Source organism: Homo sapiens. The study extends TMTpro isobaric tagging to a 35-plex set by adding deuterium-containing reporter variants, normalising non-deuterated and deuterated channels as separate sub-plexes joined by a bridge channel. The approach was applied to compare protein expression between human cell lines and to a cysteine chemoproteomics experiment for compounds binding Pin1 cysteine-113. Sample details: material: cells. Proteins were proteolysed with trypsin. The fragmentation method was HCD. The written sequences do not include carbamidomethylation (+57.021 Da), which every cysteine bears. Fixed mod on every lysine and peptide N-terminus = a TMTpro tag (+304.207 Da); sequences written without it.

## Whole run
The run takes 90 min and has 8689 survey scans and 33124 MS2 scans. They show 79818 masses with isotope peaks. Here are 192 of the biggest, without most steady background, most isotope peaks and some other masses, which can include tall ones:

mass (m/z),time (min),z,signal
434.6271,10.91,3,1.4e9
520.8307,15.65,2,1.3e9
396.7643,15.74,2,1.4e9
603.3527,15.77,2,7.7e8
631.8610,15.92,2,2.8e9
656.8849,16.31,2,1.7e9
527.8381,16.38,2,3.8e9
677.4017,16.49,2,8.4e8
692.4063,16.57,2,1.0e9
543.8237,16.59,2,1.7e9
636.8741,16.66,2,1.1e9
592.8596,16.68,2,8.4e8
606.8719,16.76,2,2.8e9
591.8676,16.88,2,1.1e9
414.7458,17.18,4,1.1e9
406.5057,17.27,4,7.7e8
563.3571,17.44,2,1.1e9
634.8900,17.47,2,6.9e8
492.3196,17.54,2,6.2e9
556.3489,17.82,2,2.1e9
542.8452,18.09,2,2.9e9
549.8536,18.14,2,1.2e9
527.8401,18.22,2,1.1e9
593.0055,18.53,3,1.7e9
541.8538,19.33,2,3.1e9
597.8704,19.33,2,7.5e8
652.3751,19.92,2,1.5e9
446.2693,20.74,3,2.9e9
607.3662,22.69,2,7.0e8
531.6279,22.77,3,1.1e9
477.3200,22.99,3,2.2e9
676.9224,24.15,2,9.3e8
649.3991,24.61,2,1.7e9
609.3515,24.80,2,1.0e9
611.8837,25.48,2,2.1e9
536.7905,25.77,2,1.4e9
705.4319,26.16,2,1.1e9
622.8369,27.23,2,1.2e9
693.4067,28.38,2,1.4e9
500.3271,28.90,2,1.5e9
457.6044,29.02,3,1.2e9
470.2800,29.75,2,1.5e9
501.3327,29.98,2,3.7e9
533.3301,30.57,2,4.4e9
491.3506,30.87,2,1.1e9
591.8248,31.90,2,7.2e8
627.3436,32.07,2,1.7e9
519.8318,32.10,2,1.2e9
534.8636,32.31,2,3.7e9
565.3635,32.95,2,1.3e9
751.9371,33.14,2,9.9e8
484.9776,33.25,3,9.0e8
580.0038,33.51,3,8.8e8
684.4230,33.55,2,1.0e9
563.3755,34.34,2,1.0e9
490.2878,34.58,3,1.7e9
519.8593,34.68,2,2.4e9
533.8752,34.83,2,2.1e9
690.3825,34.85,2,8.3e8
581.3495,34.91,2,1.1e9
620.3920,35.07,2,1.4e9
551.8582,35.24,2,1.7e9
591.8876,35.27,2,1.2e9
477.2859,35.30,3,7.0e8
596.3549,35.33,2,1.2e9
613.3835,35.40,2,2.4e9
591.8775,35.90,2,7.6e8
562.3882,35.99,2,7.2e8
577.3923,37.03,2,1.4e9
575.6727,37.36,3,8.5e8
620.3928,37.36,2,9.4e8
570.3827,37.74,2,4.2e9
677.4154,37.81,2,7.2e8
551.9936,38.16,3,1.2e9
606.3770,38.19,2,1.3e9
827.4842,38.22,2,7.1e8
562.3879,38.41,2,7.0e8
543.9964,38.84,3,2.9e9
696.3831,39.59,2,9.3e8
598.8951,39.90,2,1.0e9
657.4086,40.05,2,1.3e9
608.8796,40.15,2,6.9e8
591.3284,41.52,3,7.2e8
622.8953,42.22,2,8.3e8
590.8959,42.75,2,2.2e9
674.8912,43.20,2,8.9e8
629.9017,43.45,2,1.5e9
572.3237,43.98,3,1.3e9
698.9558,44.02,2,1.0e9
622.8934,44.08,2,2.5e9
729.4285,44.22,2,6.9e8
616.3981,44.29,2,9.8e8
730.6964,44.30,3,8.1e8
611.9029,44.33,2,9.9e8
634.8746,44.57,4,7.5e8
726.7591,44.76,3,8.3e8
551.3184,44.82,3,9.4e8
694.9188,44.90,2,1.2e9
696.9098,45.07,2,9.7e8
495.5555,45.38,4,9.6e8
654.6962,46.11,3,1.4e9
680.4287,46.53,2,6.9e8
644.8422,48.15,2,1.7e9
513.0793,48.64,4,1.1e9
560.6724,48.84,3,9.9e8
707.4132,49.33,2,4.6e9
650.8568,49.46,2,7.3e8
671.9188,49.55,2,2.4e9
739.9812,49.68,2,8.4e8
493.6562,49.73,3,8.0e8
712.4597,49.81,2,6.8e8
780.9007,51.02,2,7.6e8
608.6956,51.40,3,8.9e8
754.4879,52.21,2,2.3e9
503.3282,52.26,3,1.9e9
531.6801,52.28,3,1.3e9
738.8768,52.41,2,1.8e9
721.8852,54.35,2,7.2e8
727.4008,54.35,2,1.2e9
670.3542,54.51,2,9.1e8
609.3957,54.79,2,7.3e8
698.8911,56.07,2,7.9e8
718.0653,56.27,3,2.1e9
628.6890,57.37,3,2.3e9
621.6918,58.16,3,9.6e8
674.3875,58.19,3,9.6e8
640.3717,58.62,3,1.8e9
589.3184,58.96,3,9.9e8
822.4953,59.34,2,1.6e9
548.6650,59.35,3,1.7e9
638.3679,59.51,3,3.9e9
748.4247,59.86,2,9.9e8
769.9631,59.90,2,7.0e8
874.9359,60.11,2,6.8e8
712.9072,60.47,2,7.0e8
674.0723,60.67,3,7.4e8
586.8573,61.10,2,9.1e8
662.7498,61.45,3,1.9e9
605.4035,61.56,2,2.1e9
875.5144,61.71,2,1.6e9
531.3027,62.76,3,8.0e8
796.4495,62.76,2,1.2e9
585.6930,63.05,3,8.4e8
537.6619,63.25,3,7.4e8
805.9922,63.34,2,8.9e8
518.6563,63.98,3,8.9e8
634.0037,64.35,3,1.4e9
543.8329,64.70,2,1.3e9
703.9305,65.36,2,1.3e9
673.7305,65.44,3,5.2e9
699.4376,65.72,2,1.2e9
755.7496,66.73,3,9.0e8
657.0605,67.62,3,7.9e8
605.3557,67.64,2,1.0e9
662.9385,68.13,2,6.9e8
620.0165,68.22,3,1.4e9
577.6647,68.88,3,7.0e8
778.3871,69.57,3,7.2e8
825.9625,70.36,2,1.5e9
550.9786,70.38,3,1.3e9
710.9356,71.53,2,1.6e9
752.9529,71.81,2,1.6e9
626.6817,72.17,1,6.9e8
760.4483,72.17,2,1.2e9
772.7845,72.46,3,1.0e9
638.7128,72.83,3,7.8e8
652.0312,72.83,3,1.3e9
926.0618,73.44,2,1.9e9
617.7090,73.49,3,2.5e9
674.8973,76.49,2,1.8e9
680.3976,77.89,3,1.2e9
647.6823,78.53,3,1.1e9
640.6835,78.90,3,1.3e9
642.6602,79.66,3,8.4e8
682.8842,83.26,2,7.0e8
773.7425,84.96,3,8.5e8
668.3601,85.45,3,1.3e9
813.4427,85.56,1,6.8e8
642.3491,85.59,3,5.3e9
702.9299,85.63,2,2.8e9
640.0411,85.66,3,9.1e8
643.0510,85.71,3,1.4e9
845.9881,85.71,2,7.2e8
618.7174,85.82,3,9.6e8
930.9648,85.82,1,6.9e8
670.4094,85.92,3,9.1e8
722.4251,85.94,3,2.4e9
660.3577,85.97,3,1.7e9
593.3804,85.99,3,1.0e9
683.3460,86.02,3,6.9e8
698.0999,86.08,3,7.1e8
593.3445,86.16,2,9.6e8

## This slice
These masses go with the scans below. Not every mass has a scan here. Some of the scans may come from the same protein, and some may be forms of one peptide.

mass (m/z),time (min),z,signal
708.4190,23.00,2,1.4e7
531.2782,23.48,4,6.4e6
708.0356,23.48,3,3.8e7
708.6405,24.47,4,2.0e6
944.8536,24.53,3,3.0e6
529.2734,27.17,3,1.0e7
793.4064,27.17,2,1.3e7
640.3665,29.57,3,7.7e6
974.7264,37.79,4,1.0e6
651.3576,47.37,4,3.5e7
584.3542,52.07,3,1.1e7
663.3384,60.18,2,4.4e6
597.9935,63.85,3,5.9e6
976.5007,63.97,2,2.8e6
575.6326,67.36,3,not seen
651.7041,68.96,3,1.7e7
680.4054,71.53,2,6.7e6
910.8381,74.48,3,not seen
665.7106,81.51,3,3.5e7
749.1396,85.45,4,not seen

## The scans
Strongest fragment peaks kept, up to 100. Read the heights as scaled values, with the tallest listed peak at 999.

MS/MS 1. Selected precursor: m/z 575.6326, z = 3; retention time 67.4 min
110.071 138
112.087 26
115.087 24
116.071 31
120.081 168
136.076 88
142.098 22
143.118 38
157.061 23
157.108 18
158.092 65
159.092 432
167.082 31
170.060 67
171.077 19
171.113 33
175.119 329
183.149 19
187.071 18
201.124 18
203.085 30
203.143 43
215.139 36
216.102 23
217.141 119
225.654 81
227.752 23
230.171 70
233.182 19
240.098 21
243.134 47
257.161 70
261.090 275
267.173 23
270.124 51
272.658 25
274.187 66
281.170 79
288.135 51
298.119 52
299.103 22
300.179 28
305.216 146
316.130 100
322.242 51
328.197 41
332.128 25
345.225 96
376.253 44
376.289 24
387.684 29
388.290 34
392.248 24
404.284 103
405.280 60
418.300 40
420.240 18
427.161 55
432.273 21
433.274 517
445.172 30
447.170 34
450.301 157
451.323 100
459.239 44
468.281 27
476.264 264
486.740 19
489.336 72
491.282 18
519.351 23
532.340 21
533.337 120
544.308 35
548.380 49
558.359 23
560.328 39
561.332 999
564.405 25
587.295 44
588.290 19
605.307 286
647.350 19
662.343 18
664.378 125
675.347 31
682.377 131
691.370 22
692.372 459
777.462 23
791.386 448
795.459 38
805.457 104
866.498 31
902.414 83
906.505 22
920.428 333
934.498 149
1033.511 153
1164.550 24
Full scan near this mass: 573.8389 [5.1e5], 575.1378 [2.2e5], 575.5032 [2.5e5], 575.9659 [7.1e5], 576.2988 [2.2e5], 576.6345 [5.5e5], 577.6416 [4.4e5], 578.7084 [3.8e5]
Putative peptide: QQMLEWEMAVR
Chance of being right: 99%
Source protein: Spectrin beta chain, non-erythrocytic 2 (SPTBN2, O15020)
Fragment assignments: imm. R-NH3 112.087 | int(AV-CO) 143.118 | y1-H2O 157.108 | y1-NH3 158.092 | imm. W 159.092 | int(AV) 171.113 | y1 175.119 | int(MA) 203.085 | int(LE-CO) 215.139 | int(LE) 243.134 | y2-NH3 257.161 | int(EM) 261.090 | y2 274.187 | int(EW-CO) 288.135 | int(EW-H2O) 298.119 | cleaved tag 305.216 | int(EW) 316.130 | y3-NH3 328.197 | int(EMA) 332.128 | y3 345.225 | y6-NH3++ 387.684 | a1 405.280 | int(EWE-H2O) 427.161 | b1 433.274 | int(EWE) 445.172 | int(WEM) 447.170 | y4-NH3 459.239 | y4 476.264 | a2 533.337 | b2-NH3 544.308 | b2 561.332 | y5-H2O 587.295 | y5 605.307 | a3 664.378 | b3-NH3 675.347 | b3 692.372 | a4 777.462 | y6 791.386 | b4 805.457 | y7-H2O 902.414 | a5 906.505 | y7 920.428 | b5 934.498 | y8 1033.511 | y9 1164.550

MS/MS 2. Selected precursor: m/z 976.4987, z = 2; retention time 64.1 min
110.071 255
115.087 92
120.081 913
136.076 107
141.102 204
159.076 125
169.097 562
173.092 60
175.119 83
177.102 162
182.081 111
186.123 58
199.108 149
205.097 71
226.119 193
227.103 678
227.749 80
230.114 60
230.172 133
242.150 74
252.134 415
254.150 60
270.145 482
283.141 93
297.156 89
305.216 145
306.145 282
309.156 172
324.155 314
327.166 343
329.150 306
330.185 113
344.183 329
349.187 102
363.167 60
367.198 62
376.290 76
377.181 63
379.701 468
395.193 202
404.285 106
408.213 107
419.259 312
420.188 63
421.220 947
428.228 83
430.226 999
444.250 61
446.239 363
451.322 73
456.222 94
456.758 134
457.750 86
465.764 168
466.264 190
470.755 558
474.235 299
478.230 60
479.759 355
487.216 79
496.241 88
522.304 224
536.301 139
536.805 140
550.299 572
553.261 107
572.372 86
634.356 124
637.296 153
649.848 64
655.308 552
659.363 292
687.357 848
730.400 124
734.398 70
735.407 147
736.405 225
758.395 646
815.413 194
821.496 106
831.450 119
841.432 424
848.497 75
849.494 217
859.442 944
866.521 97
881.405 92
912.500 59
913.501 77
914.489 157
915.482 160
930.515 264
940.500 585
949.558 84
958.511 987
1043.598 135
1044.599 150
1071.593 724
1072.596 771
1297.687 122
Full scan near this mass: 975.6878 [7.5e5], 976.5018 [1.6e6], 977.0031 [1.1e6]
Putative peptide: NMHATVIPEPATGFY
Chance of being right: 99%
Source protein: Intraflagellar transport protein 57 homolog (IFT57, Q9NWB7)
Fragment assignments: imm. H 110.071 | imm. F 120.081 | imm. Y 136.076 | y1 182.081 | int(ATG) 230.114 | int(PAT-H2O) 252.134 | int(PAT) 270.145 | cleaved tag 305.216 | int(TGF) 306.145 | int(PEP) 324.155 | int(PATG) 327.166 | y2 329.150 | int(ATGF) 377.181 | int(PEPA) 395.193 | b1 419.259 | int(PATGF) 474.235 | y4 487.216 | int(PEPAT) 496.241 | a2 522.304 | b7++ 536.301 | b7++ iso1 536.805 | b2 550.299 | int(PEPATG) 553.261 | y6-H2O 637.296 | y6 655.308 | a3 659.363 | b3 687.357 | a4 730.400 | b4 758.395 | a5 831.450 | b5-H2O 841.432 | b5 859.442 | y8 881.405 | a6 930.515 | b6-H2O 940.500 | b6 958.511 | a7 1043.598 | a7 iso1 1044.599 | b7 1071.593 | b7 iso1 1072.596 | b9 1297.687

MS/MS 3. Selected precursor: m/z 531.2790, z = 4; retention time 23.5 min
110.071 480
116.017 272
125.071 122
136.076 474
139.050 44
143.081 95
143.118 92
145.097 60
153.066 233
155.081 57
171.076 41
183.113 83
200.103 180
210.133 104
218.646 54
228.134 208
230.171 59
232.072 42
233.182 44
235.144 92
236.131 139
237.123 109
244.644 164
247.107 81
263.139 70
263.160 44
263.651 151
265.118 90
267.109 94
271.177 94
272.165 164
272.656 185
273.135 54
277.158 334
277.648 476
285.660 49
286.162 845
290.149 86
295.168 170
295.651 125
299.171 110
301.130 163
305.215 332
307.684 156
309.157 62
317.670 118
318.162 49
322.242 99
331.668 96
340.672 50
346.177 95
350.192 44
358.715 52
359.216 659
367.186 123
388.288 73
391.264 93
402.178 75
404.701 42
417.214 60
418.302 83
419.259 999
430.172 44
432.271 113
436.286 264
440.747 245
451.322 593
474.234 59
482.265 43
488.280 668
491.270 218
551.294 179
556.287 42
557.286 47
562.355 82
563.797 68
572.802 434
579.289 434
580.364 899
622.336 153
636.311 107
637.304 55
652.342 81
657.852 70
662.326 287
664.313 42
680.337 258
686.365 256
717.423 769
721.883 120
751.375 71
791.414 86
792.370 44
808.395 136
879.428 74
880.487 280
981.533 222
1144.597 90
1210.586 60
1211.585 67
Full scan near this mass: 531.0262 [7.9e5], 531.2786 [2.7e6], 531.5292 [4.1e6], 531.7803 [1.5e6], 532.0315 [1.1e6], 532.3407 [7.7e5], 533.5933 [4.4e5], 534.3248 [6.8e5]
Putative peptide: NCTAGAVYTYHEK
Chance of being right: 99%
Source protein: Nitric oxide synthase-interacting protein (NOSIP, Q9Y314)
Fragment assignments: imm. H 110.071 | imm. Y 136.076 | int(AGA) 200.103 | int(GAV) 228.134 | int(VY-CO) 235.144 | int(YT-CO) 237.123 | int(YT-H2O) 247.107 | int(VY) 263.139 | int(YT) 265.118 | int(HE) 267.109 | int(YH-CO) 273.135 | int(AGAV) 299.171 | int(YH) 301.130 | cleaved tag 305.215 | y3++ 359.216 | a1 391.264 | int(TYH) 402.178 | b1 419.259 | int(YHE) 430.172 | y4++ 440.747 | y1 451.322 | y5-H2O++ 482.265 | y5++ 491.270 | a2 551.294 | y2-H2O 562.355 | y6-H2O++ 563.797 | y6++ 572.802 | b2 579.289 | y2 580.364 | y7++ 622.336 | a3 652.342 | y8++ 657.852 | b3-H2O 662.326 | b3 680.337 | y9++ 686.365 | y3 717.423 | y10++ 721.883 | b4 751.375 | b5 808.395 | b6 879.428 | y4 880.487 | y5 981.533 | y6 1144.597

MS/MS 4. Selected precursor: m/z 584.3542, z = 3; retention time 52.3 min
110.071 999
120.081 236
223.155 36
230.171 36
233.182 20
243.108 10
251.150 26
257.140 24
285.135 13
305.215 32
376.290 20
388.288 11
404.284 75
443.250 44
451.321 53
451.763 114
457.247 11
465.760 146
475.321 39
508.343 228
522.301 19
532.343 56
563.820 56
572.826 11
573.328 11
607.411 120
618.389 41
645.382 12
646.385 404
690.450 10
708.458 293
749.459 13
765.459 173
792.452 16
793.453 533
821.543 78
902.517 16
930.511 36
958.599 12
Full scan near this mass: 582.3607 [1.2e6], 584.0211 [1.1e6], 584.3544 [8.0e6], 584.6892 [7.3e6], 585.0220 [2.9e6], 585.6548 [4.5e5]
Putative peptide: VAGNFHITVGK
Chance of being right: 99%
Source protein: Endoplasmic reticulum-Golgi intermediate compartment protein 2 (ERGIC2, Q96RQ1)
Fragment assignments: imm. H 110.071 | imm. F 120.081 | int(HI-CO) 223.155 | int(AGN) 243.108 | int(HI) 251.150 | int(FH-CO) 257.140 | int(FH) 285.135 | cleaved tag 305.215 | a1 376.290 | b1 404.284 | y1 451.321 | b6-NH3++ 457.247 | b6++ 465.760 | b2 475.321 | y2 508.343 | b7++ 522.301 | b3 532.343 | b8-H2O++ 563.820 | b8++ 572.826 | b8++ iso1 573.328 | y3 607.411 | a4 618.389 | b4 646.385 | y4-H2O 690.450 | y4 708.458 | a5 765.459 | b5 793.453 | y5 821.543 | a6 902.517 | b6 930.511 | y6 958.599

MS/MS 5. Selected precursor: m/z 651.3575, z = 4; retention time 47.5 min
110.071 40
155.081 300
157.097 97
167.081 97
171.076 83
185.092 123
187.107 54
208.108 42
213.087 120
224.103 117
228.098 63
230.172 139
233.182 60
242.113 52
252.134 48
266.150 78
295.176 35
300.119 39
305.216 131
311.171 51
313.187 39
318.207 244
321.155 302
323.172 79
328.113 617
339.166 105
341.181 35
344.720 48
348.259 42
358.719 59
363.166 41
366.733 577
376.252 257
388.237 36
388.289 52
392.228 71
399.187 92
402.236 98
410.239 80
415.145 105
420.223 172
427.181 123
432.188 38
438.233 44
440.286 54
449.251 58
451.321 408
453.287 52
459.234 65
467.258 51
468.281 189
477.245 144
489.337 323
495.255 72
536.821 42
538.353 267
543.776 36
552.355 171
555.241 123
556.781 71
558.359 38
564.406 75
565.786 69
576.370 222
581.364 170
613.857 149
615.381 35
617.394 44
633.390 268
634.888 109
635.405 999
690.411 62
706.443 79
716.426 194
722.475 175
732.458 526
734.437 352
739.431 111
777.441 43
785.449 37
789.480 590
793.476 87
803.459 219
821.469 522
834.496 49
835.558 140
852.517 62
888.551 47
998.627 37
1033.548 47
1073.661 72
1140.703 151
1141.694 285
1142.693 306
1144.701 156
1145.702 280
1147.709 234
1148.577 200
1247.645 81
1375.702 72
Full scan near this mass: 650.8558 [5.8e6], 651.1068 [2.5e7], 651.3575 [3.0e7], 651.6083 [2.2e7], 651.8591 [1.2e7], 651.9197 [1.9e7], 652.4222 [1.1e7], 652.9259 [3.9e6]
Putative peptide: ALSGTSPDDVQPGPSVGPPSK at M+1
Chance of being right: 99%
Source protein: Nitric oxide synthase-interacting protein (NOSIP, Q9Y314)
Fragment assignments: int(PG) 155.081 | int(VG) 157.097 | int(SP-H2O) 167.081 | int(SP) 185.092 | int(SV) 187.107 | int(PD) 213.087 | int(GPS-H2O) 224.103 | int(GPS) 242.113 | int(PGP) 252.134 | int(SPD) 300.119 | cleaved tag 305.216 | y3++ 318.207 | int(PDD) 328.113 | int(PGPS) 339.166 | int(GPSV) 341.181 | a1 348.259 | y4++ 366.733 | b1 376.252 | int(SPDD) 415.145 | int(PDDV) 427.181 | int(PGPSV) 438.233 | y1 451.321 | b2 489.337 | int(PGPSVG) 495.255 | y8++ 536.821 | y2 538.353 | int(PDDVQ) 555.241 | b3-H2O 558.359 | b3 576.370 | y10++ 613.857 | b4-H2O 615.381 | y3-H2O 617.394 | b4 633.390 | y3 635.405 | a5 706.443 | b5-H2O 716.426 | y4 732.458 | b5 734.437 | y5 789.480 | a6 793.476 | b6-H2O 803.459 | b6 821.469 | y6 888.551 | b8 1033.548 | b9 1148.577 | b10 1247.645 | b11 1375.702

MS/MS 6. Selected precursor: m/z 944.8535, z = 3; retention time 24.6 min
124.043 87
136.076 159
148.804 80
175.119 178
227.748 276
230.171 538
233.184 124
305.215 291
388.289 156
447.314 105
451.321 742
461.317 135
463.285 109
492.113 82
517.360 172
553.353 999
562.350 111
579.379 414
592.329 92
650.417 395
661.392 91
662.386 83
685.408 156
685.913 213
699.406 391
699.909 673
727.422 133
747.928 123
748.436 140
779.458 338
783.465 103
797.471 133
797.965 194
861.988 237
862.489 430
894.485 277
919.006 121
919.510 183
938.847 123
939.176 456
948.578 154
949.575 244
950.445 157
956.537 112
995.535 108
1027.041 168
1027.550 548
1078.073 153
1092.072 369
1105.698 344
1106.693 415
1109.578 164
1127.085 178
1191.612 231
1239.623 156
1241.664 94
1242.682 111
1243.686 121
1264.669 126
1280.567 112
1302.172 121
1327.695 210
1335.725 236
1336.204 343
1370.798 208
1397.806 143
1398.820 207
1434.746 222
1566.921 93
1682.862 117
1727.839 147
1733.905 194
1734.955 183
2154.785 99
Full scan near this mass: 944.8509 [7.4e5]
Putative peptide: RKPDYEPVENTDEAQK at M+1
Chance of being right: 99%
Source protein: ADP-ribosylation factor GTPase-activating protein 3 (ARFGAP3, Q9NP61)
Fragment assignments: imm. Y 136.076 | cleaved tag 305.215 | b2++ 447.314 | y1 451.321 | b1 461.317 | b4++ 553.353 | y2-NH3 562.350 | y2 579.379 | y3 650.417 | b6++ 699.406 | b6++ iso1 699.909 | b7++ 747.928 | b7++ iso1 748.436 | y4 779.458 | b8++ 797.471 | b8++ iso1 797.965 | b9++ 861.988 | b9++ iso1 862.489 | y5 894.485 | b10++ 919.006 | b10++ iso1 919.510 | prec-NH3+++ 938.847 | prec-NH3+++ iso1 939.176 | y6 995.535 | b12++ 1027.041 | b12++ iso1 1027.550 | b4 1105.698 | b4 iso1 1106.693 | y7 1109.578 | b14++ 1127.085 | b6 1397.806 | b6 iso1 1398.820 | y10 1434.746

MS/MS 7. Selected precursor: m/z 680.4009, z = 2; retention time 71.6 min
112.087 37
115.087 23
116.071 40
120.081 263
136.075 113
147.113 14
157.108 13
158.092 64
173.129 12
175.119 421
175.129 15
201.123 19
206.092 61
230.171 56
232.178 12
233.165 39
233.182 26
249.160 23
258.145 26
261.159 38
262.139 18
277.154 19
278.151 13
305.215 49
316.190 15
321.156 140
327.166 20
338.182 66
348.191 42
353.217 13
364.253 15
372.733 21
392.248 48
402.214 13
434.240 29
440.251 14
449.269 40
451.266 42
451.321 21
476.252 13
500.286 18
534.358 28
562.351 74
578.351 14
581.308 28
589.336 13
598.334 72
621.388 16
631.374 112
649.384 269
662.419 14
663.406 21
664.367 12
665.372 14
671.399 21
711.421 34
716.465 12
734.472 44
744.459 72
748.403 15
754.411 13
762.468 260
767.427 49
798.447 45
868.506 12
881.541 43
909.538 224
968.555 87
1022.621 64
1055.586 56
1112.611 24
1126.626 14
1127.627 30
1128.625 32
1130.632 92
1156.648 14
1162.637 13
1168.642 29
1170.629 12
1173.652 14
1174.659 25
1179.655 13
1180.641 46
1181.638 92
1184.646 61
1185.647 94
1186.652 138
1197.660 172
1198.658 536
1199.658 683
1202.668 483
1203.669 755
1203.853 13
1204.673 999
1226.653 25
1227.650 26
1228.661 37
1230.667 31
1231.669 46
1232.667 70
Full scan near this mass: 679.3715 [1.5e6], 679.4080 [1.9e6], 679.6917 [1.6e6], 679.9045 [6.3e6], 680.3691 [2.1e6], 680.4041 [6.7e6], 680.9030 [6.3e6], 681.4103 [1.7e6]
Putative peptide: SGLSIFIYR
Chance of being right: 99%
Source protein: E3 ubiquitin-protein ligase HUWE1 (HUWE1, Q7Z6Z7)
Fragment assignments: imm. R-NH3 112.087 | imm. F 120.081 | imm. Y 136.075 | y1-H2O 157.108 | y1-NH3 158.092 | y1 175.119 | int(GLS) 258.145 | cleaved tag 305.215 | y2-NH3 321.156 | y2 338.182 | int(SIF) 348.191 | a1 364.253 | b1 392.248 | y3-NH3 434.240 | b2 449.269 | y3 451.266 | a3 534.358 | b3 562.351 | y4-NH3 581.308 | y4 598.334 | a4 621.388 | b4-H2O 631.374 | b4 649.384 | prec-H2O++ 671.399 | y5 711.421 | a5 734.472 | b5-H2O 744.459 | b5 762.468 | y6 798.447 | a6 881.541 | b6 909.538 | y8 968.555 | b7 1022.621

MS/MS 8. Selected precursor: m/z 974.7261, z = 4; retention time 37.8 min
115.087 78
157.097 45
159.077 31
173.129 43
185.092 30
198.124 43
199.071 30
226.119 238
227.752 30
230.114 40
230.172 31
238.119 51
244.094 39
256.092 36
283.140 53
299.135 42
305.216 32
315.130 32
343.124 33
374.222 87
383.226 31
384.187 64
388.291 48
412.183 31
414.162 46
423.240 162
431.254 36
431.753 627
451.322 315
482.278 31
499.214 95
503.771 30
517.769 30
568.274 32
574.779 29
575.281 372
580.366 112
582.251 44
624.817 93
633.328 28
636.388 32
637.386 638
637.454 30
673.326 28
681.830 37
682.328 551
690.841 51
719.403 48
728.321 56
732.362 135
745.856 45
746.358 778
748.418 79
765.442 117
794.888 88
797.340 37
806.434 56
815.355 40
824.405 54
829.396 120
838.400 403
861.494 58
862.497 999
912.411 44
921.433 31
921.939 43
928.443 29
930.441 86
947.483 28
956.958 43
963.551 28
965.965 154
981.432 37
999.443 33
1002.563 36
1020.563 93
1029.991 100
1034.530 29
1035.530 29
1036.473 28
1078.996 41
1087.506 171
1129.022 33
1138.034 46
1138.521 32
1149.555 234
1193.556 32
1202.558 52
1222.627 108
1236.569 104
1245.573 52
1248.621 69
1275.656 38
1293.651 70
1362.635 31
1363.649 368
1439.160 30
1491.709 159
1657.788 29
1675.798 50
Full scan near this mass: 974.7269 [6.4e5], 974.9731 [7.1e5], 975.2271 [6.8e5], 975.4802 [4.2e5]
Putative peptide: REESPMDVDQPSPSAQDTQSIASDGTPQGEK
Chance of being right: 99%
Source protein: E3 ubiquitin-protein ligase HUWE1 (HUWE1, Q7Z6Z7)
Fragment assignments: int(SP-CO) 157.097 | int(SA) 159.077 | int(SP) 185.092 | int(QP-CO) 198.124 | int(QP) 226.119 | int(TQ) 230.114 | int(DQ) 244.094 | int(PQG) 283.140 | cleaved tag 305.216 | int(AQD) 315.130 | y4-H2O++ 374.222 | y4++ 383.226 | int(PSAQ) 384.187 | int(PQGE) 412.183 | y5-NH3++ 423.240 | y5++ 431.753 | y1 451.322 | y6++ 482.278 | int(PSAQD) 499.214 | b6++ 517.769 | int(PSPSAQ) 568.274 | b7++ 575.281 | y2 580.366 | b8++ 624.817 | y3 637.386 | b9-H2O++ 673.326 | b9++ 682.328 | b3 719.403 | b10++ 746.358 | y4-NH3 748.418 | y4 765.442 | b11++ 794.888 | b4 806.434 | b12-H2O++ 829.396 | b12++ 838.400 | y5 862.497 | b14-H2O++ 921.433 | b14-NH3++ 921.939 | b14++ 930.441 | b15-H2O++ 956.958 | y6 963.551 | b15++ 965.965 | y7-H2O 1002.563 | y7 1020.563 | b16++ 1029.991 | b6 1034.530 | b6 iso1 1035.530 | b17-NH3++ 1078.996 | b17++ 1087.506 | b18-H2O++ 1129.022 | b18++ 1138.034 | b7 1149.555 | b19-NH3++ 1193.556 | y9 1222.627 | b20-H2O++ 1236.569 | b20++ 1245.573 | b8 1248.621 | y10-H2O 1275.656 | b9 1363.649 | b10 1491.709 | b12-H2O 1657.788 | b12 1675.798

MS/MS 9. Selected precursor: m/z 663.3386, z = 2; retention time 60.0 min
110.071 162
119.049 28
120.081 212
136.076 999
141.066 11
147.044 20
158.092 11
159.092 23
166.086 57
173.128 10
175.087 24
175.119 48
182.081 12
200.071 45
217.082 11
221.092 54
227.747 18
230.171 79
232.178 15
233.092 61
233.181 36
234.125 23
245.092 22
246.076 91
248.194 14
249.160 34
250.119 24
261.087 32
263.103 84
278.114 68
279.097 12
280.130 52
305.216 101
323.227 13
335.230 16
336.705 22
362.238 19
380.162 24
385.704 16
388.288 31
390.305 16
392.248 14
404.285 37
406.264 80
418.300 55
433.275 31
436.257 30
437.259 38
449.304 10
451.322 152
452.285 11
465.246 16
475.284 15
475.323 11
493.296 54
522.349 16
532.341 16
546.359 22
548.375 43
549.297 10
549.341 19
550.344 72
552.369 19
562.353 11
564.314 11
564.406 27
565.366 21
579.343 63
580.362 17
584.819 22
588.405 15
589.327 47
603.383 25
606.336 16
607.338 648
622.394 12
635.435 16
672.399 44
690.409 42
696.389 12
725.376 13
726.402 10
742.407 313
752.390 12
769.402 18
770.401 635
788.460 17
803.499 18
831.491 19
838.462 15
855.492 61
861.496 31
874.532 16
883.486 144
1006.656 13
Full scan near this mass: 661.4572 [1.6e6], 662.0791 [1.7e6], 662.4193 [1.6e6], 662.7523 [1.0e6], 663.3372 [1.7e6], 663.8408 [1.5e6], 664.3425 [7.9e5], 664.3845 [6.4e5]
Putative peptide: TSNYIYNF
Chance of being right: 99%
Source protein: Diphthine--ammonia ligase (DPH6, Q7L8W6)
Fragment assignments: imm. F 120.081 | imm. Y 136.076 | y1 166.086 | int(NY-CO) 250.119 | y2-NH3 263.103 | int(NY) 278.114 | y2 280.130 | cleaved tag 305.216 | b1 406.264 | b2-H2O 475.284 | b2 493.296 | a3 579.343 | b3-H2O 589.327 | b3 607.338 | a4 742.407 | b4-H2O 752.390 | b4 770.401 | a5 855.492 | b5 883.486

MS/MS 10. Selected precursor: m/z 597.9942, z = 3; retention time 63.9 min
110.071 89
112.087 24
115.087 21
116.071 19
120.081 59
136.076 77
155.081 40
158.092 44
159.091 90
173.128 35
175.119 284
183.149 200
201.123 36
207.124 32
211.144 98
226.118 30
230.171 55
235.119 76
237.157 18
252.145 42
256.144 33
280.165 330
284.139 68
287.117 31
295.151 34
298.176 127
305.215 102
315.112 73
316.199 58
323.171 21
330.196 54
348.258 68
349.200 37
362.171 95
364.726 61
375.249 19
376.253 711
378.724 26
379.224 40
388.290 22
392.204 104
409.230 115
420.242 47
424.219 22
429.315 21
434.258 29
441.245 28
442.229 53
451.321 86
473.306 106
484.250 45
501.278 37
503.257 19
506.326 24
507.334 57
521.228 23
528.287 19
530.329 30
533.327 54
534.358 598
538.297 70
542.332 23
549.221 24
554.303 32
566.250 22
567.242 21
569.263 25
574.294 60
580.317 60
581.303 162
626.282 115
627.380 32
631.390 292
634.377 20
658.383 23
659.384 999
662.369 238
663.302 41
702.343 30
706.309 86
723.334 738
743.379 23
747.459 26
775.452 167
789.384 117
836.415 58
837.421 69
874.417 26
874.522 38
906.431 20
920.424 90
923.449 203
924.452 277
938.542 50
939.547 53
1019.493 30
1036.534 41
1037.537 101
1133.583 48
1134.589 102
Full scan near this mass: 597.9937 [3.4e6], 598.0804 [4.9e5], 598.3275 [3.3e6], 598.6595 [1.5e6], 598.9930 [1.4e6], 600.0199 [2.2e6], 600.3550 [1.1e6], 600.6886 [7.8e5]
Putative peptide: APWPLSLPGCPHR
Chance of being right: 99%
Source protein: Lysosomal acid phosphatase (ACP2, P11117)
Fragment assignments: imm. H 110.071 | imm. R-NH3 112.087 | int(PG) 155.081 | y1-NH3 158.092 | imm. W 159.091 | int(LS-CO) 173.128 | y1 175.119 | int(PL-CO) 183.149 | int(LS) 201.123 | int(PH-CO) 207.124 | int(PL) 211.144 | int(PH) 235.119 | int(PW-CO) 256.144 | int(PLS-H2O) 280.165 | int(PW) 284.139 | y2-NH3 295.151 | int(PLS) 298.176 | cleaved tag 305.215 | int(PGC) 315.112 | a1 348.258 | y6++ 362.171 | b1 376.253 | y3-NH3 392.204 | y3 409.230 | b2 473.306 | int(PGCPH) 549.221 | y4 569.263 | int(PWPLS) 581.303 | y5 626.282 | a3 631.390 | b3 659.384 | y6-NH3 706.309 | y6 723.334 | y7 836.415 | y8-NH3 906.431 | y8 923.449 | b6-H2O 938.542 | b6-H2O iso1 939.547 | y9 1036.534 | y10 1133.583

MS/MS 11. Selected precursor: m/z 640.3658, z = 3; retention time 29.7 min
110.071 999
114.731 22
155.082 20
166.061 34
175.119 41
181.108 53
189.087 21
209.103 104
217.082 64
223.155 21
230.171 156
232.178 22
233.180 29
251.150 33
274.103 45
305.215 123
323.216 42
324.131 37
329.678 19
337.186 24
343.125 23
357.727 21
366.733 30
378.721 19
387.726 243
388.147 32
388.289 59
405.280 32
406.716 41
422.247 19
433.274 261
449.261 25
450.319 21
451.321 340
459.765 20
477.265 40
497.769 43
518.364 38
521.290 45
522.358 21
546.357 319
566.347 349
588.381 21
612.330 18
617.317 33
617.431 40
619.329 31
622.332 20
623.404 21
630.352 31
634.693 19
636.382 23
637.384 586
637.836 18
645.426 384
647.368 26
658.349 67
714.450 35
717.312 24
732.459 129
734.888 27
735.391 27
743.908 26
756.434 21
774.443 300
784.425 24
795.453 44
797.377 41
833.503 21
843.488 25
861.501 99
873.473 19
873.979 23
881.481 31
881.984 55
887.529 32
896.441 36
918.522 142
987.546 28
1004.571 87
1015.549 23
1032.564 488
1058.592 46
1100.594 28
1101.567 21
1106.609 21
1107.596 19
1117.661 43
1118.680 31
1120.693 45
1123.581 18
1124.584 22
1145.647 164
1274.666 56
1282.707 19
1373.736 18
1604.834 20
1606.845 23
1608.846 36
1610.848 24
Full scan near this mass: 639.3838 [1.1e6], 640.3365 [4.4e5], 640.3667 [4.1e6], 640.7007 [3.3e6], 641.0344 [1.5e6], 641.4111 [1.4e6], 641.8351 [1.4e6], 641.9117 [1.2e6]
Putative peptide: QLVSEGNIHADK
Chance of being right: 99%
Source protein: Spectrin beta chain, non-erythrocytic 2 (SPTBN2, O15020)
Fragment assignments: imm. H 110.071 | int(HA-CO) 181.108 | int(SE-CO) 189.087 | int(HA) 209.103 | int(SE) 217.082 | int(IH-CO) 223.155 | int(IH) 251.150 | int(SEG) 274.103 | cleaved tag 305.215 | int(HAD) 324.131 | y4-H2O++ 378.721 | y4++ 387.726 | int(SEGN) 388.147 | a1 405.280 | b1 433.274 | y1 451.321 | a2 518.364 | y7-NH3++ 521.290 | b2 546.357 | y2 566.347 | a3 617.431 | prec-NH3+++ 634.693 | y3 637.384 | y9++ 637.836 | b3 645.426 | b4-H2O 714.450 | b4 732.459 | b11++ 734.888 | b11++ iso1 735.391 | y11++ 743.908 | y4-H2O 756.434 | y4 774.443 | a5 833.503 | b5-H2O 843.488 | b5 861.501 | y5 887.529 | b6 918.522 | a7 1004.571 | b7 1032.564 | y7 1058.592 | a8 1117.661 | b8 1145.647 | y9 1274.666 | b9 1282.707 | y10 1373.736

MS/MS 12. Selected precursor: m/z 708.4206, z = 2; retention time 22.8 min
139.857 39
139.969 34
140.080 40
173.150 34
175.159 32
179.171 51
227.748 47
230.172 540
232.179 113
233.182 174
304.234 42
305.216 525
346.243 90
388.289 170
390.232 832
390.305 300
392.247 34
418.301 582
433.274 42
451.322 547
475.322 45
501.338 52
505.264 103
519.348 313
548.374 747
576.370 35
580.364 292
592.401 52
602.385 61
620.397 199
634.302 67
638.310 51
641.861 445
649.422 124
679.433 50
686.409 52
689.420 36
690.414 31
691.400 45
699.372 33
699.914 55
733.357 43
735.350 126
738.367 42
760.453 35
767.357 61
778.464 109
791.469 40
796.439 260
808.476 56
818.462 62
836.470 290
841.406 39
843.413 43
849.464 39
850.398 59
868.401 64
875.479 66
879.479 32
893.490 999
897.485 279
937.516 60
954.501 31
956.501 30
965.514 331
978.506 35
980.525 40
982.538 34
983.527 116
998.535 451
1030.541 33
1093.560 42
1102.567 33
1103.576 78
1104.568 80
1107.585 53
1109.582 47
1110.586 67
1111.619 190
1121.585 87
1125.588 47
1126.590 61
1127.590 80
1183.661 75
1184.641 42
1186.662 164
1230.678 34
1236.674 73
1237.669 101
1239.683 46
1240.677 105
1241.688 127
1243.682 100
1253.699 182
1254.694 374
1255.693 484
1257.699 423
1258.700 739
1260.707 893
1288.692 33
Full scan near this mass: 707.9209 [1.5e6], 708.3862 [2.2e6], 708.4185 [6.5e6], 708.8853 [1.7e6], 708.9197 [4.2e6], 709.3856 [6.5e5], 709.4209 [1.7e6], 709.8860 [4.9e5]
Putative peptide: LTTSEEK
Chance of being right: 90%
Source protein: E3 ubiquitin-protein ligase HUWE1 (HUWE1, Q7Z6Z7)
Fragment assignments: cleaved tag 305.216 | a1 390.305 | b1 418.301 | y1 451.322 | b2-H2O 501.338 | b2 519.348 | y2 580.364 | a3 592.401 | b3-H2O 602.385 | b3 620.397 | b4-H2O 689.420 | y3-H2O 691.400 | y4 796.439 | a5 808.476 | b5-H2O 818.462 | b5 836.470 | y5-H2O 879.479 | y5 897.485 | a6 937.516 | b6 965.514 | y6-H2O 980.525 | y6 998.535

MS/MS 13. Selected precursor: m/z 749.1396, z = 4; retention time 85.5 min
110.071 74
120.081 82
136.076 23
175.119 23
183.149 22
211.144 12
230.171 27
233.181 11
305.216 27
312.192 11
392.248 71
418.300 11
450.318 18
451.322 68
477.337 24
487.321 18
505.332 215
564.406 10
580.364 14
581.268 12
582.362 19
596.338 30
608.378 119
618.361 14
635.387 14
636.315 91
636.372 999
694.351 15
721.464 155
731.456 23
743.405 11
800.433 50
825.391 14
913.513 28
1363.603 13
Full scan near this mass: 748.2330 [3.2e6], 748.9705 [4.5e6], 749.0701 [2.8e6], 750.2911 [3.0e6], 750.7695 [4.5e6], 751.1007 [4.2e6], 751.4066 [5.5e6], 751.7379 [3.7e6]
Putative peptide: YGAFGLPITVAHVDGQTHMLFGSDR
Chance of being right: 90%
Source protein: Glutathione S-transferase kappa 1 (GSTK1, Q9Y2Q3)
Fragment assignments: imm. H 110.071 | imm. F 120.081 | imm. Y 136.076 | y1 175.119 | cleaved tag 305.216 | y5 581.268 | b3 596.338 | y6 694.351 | b4 743.405 | b5 800.433 | y7 825.391 | b6 913.513 | y12 1363.603

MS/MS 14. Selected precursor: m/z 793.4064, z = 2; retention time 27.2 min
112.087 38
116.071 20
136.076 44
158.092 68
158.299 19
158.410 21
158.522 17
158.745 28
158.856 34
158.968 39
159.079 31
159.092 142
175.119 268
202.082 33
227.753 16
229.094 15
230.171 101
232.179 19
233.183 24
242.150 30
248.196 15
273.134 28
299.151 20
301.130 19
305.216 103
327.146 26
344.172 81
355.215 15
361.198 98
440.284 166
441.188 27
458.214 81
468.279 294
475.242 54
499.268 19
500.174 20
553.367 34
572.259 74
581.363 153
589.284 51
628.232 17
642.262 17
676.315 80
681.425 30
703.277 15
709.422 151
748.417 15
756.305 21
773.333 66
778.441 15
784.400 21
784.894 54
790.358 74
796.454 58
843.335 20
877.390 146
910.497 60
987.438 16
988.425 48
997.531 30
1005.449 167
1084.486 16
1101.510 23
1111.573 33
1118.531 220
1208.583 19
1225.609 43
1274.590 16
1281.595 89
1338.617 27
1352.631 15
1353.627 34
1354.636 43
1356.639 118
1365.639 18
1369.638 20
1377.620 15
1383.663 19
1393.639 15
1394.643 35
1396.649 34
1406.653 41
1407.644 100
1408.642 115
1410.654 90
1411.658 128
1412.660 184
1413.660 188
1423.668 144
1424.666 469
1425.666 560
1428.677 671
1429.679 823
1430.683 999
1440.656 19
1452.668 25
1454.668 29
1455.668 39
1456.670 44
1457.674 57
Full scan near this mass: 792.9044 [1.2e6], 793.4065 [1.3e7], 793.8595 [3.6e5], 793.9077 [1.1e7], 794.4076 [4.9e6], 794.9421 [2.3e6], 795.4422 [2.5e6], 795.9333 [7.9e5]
Putative peptide: YLQSNSNNWR
Chance of being right: 99%
Source protein: E3 ubiquitin-protein ligase HUWE1 (HUWE1, Q7Z6Z7)
Fragment assignments: imm. R-NH3 112.087 | imm. Y 136.076 | y1-NH3 158.092 | imm. W 159.092 | y1 175.119 | cleaved tag 305.216 | y2-NH3 344.172 | y2 361.198 | a1 440.284 | y3-NH3 458.214 | b1 468.279 | y3 475.242 | a2 553.367 | y4-NH3 572.259 | b2 581.363 | y4 589.284 | y5 676.315 | a3 681.425 | b3 709.422 | y6-NH3 773.333 | b4-H2O 778.441 | prec-H2O++ 784.400 | prec-NH3++ 784.894 | y6 790.358 | b4 796.454 | y7 877.390 | b5 910.497 | y8-H2O 987.438 | y8-NH3 988.425 | b6 997.531 | y8 1005.449 | y9-NH3 1101.510 | b7 1111.573 | y9 1118.531 | b8-NH3 1208.583 | b8 1225.609

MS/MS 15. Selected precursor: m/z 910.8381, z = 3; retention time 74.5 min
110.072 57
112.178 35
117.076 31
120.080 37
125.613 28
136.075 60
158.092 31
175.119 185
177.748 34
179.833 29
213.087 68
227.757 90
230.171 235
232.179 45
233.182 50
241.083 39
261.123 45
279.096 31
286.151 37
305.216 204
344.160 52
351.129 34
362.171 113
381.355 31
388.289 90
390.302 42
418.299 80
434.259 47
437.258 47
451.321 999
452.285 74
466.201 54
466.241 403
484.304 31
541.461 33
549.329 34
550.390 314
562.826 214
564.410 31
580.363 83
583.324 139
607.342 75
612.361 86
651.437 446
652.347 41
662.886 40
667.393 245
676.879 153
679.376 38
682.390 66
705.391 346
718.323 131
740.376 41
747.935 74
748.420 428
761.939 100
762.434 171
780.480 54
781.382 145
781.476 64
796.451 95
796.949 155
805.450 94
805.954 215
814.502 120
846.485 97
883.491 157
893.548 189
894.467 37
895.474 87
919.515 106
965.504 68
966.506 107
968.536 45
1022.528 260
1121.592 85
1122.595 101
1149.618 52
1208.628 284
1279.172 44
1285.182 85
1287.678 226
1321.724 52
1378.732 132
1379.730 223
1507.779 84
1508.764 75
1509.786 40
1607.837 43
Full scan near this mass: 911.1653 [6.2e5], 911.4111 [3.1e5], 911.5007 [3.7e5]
Putative peptide: EKEEVEGISVGAILSDYQR
Chance of being right: 90%
Source protein: Diphthine--ammonia ligase (DPH6, Q7L8W6)
Fragment assignments: imm. Y 136.075 | y1-NH3 158.092 | y1 175.119 | y2-NH3 286.151 | cleaved tag 305.216 | b1 434.259 | y3 466.241 | b4++ 562.826 | b5++ 612.361 | y12-H2O++ 652.347 | b6++ 676.879 | b7++ 705.391 | b8++ 761.939 | b8++ iso1 762.434 | y6 781.382 | b9-H2O++ 796.451 | b9-H2O++ iso1 796.949 | b9++ 805.450 | b11++ 883.491 | y7 894.467 | y8 965.504 | y9 1022.528 | y10 1121.592 | y10 iso1 1122.595 | y11 1208.628 | y13 1378.732 | y14 1507.779

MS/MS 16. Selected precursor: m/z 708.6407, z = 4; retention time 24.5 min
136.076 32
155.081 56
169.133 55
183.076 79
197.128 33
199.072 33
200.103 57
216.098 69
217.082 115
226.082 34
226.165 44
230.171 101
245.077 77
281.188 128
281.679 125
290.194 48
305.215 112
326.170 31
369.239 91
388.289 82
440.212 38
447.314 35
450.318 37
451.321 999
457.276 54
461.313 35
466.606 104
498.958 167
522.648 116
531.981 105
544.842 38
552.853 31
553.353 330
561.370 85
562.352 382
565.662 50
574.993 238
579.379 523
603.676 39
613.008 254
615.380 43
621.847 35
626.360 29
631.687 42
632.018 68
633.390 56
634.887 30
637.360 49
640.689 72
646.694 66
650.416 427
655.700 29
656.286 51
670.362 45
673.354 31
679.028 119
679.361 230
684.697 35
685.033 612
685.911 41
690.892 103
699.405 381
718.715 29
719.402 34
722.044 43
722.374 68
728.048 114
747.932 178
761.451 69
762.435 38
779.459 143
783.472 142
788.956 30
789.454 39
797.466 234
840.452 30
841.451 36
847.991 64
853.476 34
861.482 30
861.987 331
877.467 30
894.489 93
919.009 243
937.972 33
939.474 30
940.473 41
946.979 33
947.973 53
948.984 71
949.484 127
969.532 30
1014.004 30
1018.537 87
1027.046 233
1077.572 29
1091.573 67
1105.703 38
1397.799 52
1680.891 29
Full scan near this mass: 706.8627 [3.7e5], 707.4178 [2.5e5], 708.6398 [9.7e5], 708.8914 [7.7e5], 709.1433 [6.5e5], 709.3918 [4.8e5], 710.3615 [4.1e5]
Putative peptide: RKPDYEPVENTDEAQK
Chance of being right: 99%
Source protein: ADP-ribosylation factor GTPase-activating protein 3 (ARFGAP3, Q9NP61)
Fragment assignments: imm. Y 136.076 | int(PV-CO) 169.133 | int(PV) 197.128 | int(TD-H2O) 199.072 | int(AQ) 200.103 | int(NT) 216.098 | int(TD) 217.082 | y1++ 226.165 | int(DE) 245.077 | y2-NH3++ 281.679 | y2++ 290.194 | cleaved tag 305.215 | int(EPV) 326.170 | b4+++ 369.239 | int(PVEN) 440.212 | b2++ 447.314 | y1 451.321 | b1 461.313 | b6+++ 466.606 | b7+++ 498.958 | b8+++ 531.981 | b4-NH3++ 544.842 | b4++ 553.353 | y2-H2O 561.370 | y2-NH3 562.352 | b9+++ 574.993 | y2 579.379 | b10+++ 613.008 | y3-NH3 633.390 | b5++ 634.887 | b11+++ 646.694 | y3 650.416 | int(PVENTD) 656.286 | b12+++ 685.033 | b6-NH3++ 690.892 | b6++ 699.405 | b13+++ 728.048 | b7++ 747.932 | y4-H2O 761.451 | y4-NH3 762.435 | y4 779.459 | b8-NH3++ 788.956 | b8-NH3++ iso1 789.454 | b8++ 797.466 | b9-NH3++ 853.476 | b9++ 861.987 | y5-NH3 877.467 | y5 894.489 | b10++ 919.009 | b11++ 969.532 | b12-NH3++ 1018.537 | b12++ 1027.046 | b13++ 1091.573 | b4 1105.703 | b6 1397.799

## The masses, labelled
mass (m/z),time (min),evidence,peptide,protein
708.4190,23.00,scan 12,LTTSEEK,HUWE1
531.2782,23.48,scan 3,NCTAGAVYTYHEK,NOSIP
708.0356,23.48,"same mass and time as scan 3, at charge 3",NCTAGAVYTYHEK,NOSIP
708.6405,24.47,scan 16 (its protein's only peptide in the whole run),RKPDYEPVENTDEAQK,ARFGAP3 (rests on one peptide)
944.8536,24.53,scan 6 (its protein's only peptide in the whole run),RKPDYEPVENTDEAQK at M+1,ARFGAP3 (rests on one peptide)
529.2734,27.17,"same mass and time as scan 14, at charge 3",YLQSNSNNWR,HUWE1
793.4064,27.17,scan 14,YLQSNSNNWR,HUWE1
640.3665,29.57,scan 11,QLVSEGNIHADK,SPTBN2
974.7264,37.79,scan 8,REESPMDVDQPSPSAQDTQSIASDGTPQGEK,HUWE1
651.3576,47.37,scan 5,ALSGTSPDDVQPGPSVGPPSK at M+1,NOSIP
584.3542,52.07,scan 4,VAGNFHITVGK,ERGIC2
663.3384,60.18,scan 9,TSNYIYNF,DPH6
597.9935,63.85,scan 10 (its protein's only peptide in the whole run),APWPLSLPGCPHR,ACP2 (rests on one peptide)
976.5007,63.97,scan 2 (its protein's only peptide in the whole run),NMHATVIPEPATGFY,IFT57 (rests on one peptide)
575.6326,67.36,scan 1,QQMLEWEMAVR,SPTBN2
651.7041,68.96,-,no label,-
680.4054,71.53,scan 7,SGLSIFIYR,HUWE1
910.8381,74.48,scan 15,EKEEVEGISVGAILSDYQR,DPH6
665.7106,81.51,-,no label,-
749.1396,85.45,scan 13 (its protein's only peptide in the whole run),YGAFGLPITVAHVDGQTHMLFGSDR,GSTK1 (rests on one peptide)

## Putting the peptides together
- Scans 1 and 11: 2 peptides of Spectrin beta chain, non-erythrocytic 2 (SPTBN2, O15020). These scans cover residues 1237-1248 and 1425-1435 of its 2390 residues.
- Scans 3 and 5: 2 peptides of Nitric oxide synthase-interacting protein (NOSIP, Q9Y314). These scans cover residues 7-19 and 133-153 of its 301 residues.
- Scans 7, 8, 12 and 14: 4 peptides of E3 ubiquitin-protein ligase HUWE1 (HUWE1, Q7Z6Z7). These scans cover residues 451-459, 1609-1618, 3245-3251 and 3805-3835 of its 4374 residues.
- Scans 9 and 15: 2 peptides of Diphthine--ammonia ligase (DPH6, Q7L8W6). These scans cover residues 105-123 and 260-267 of its 267 residues.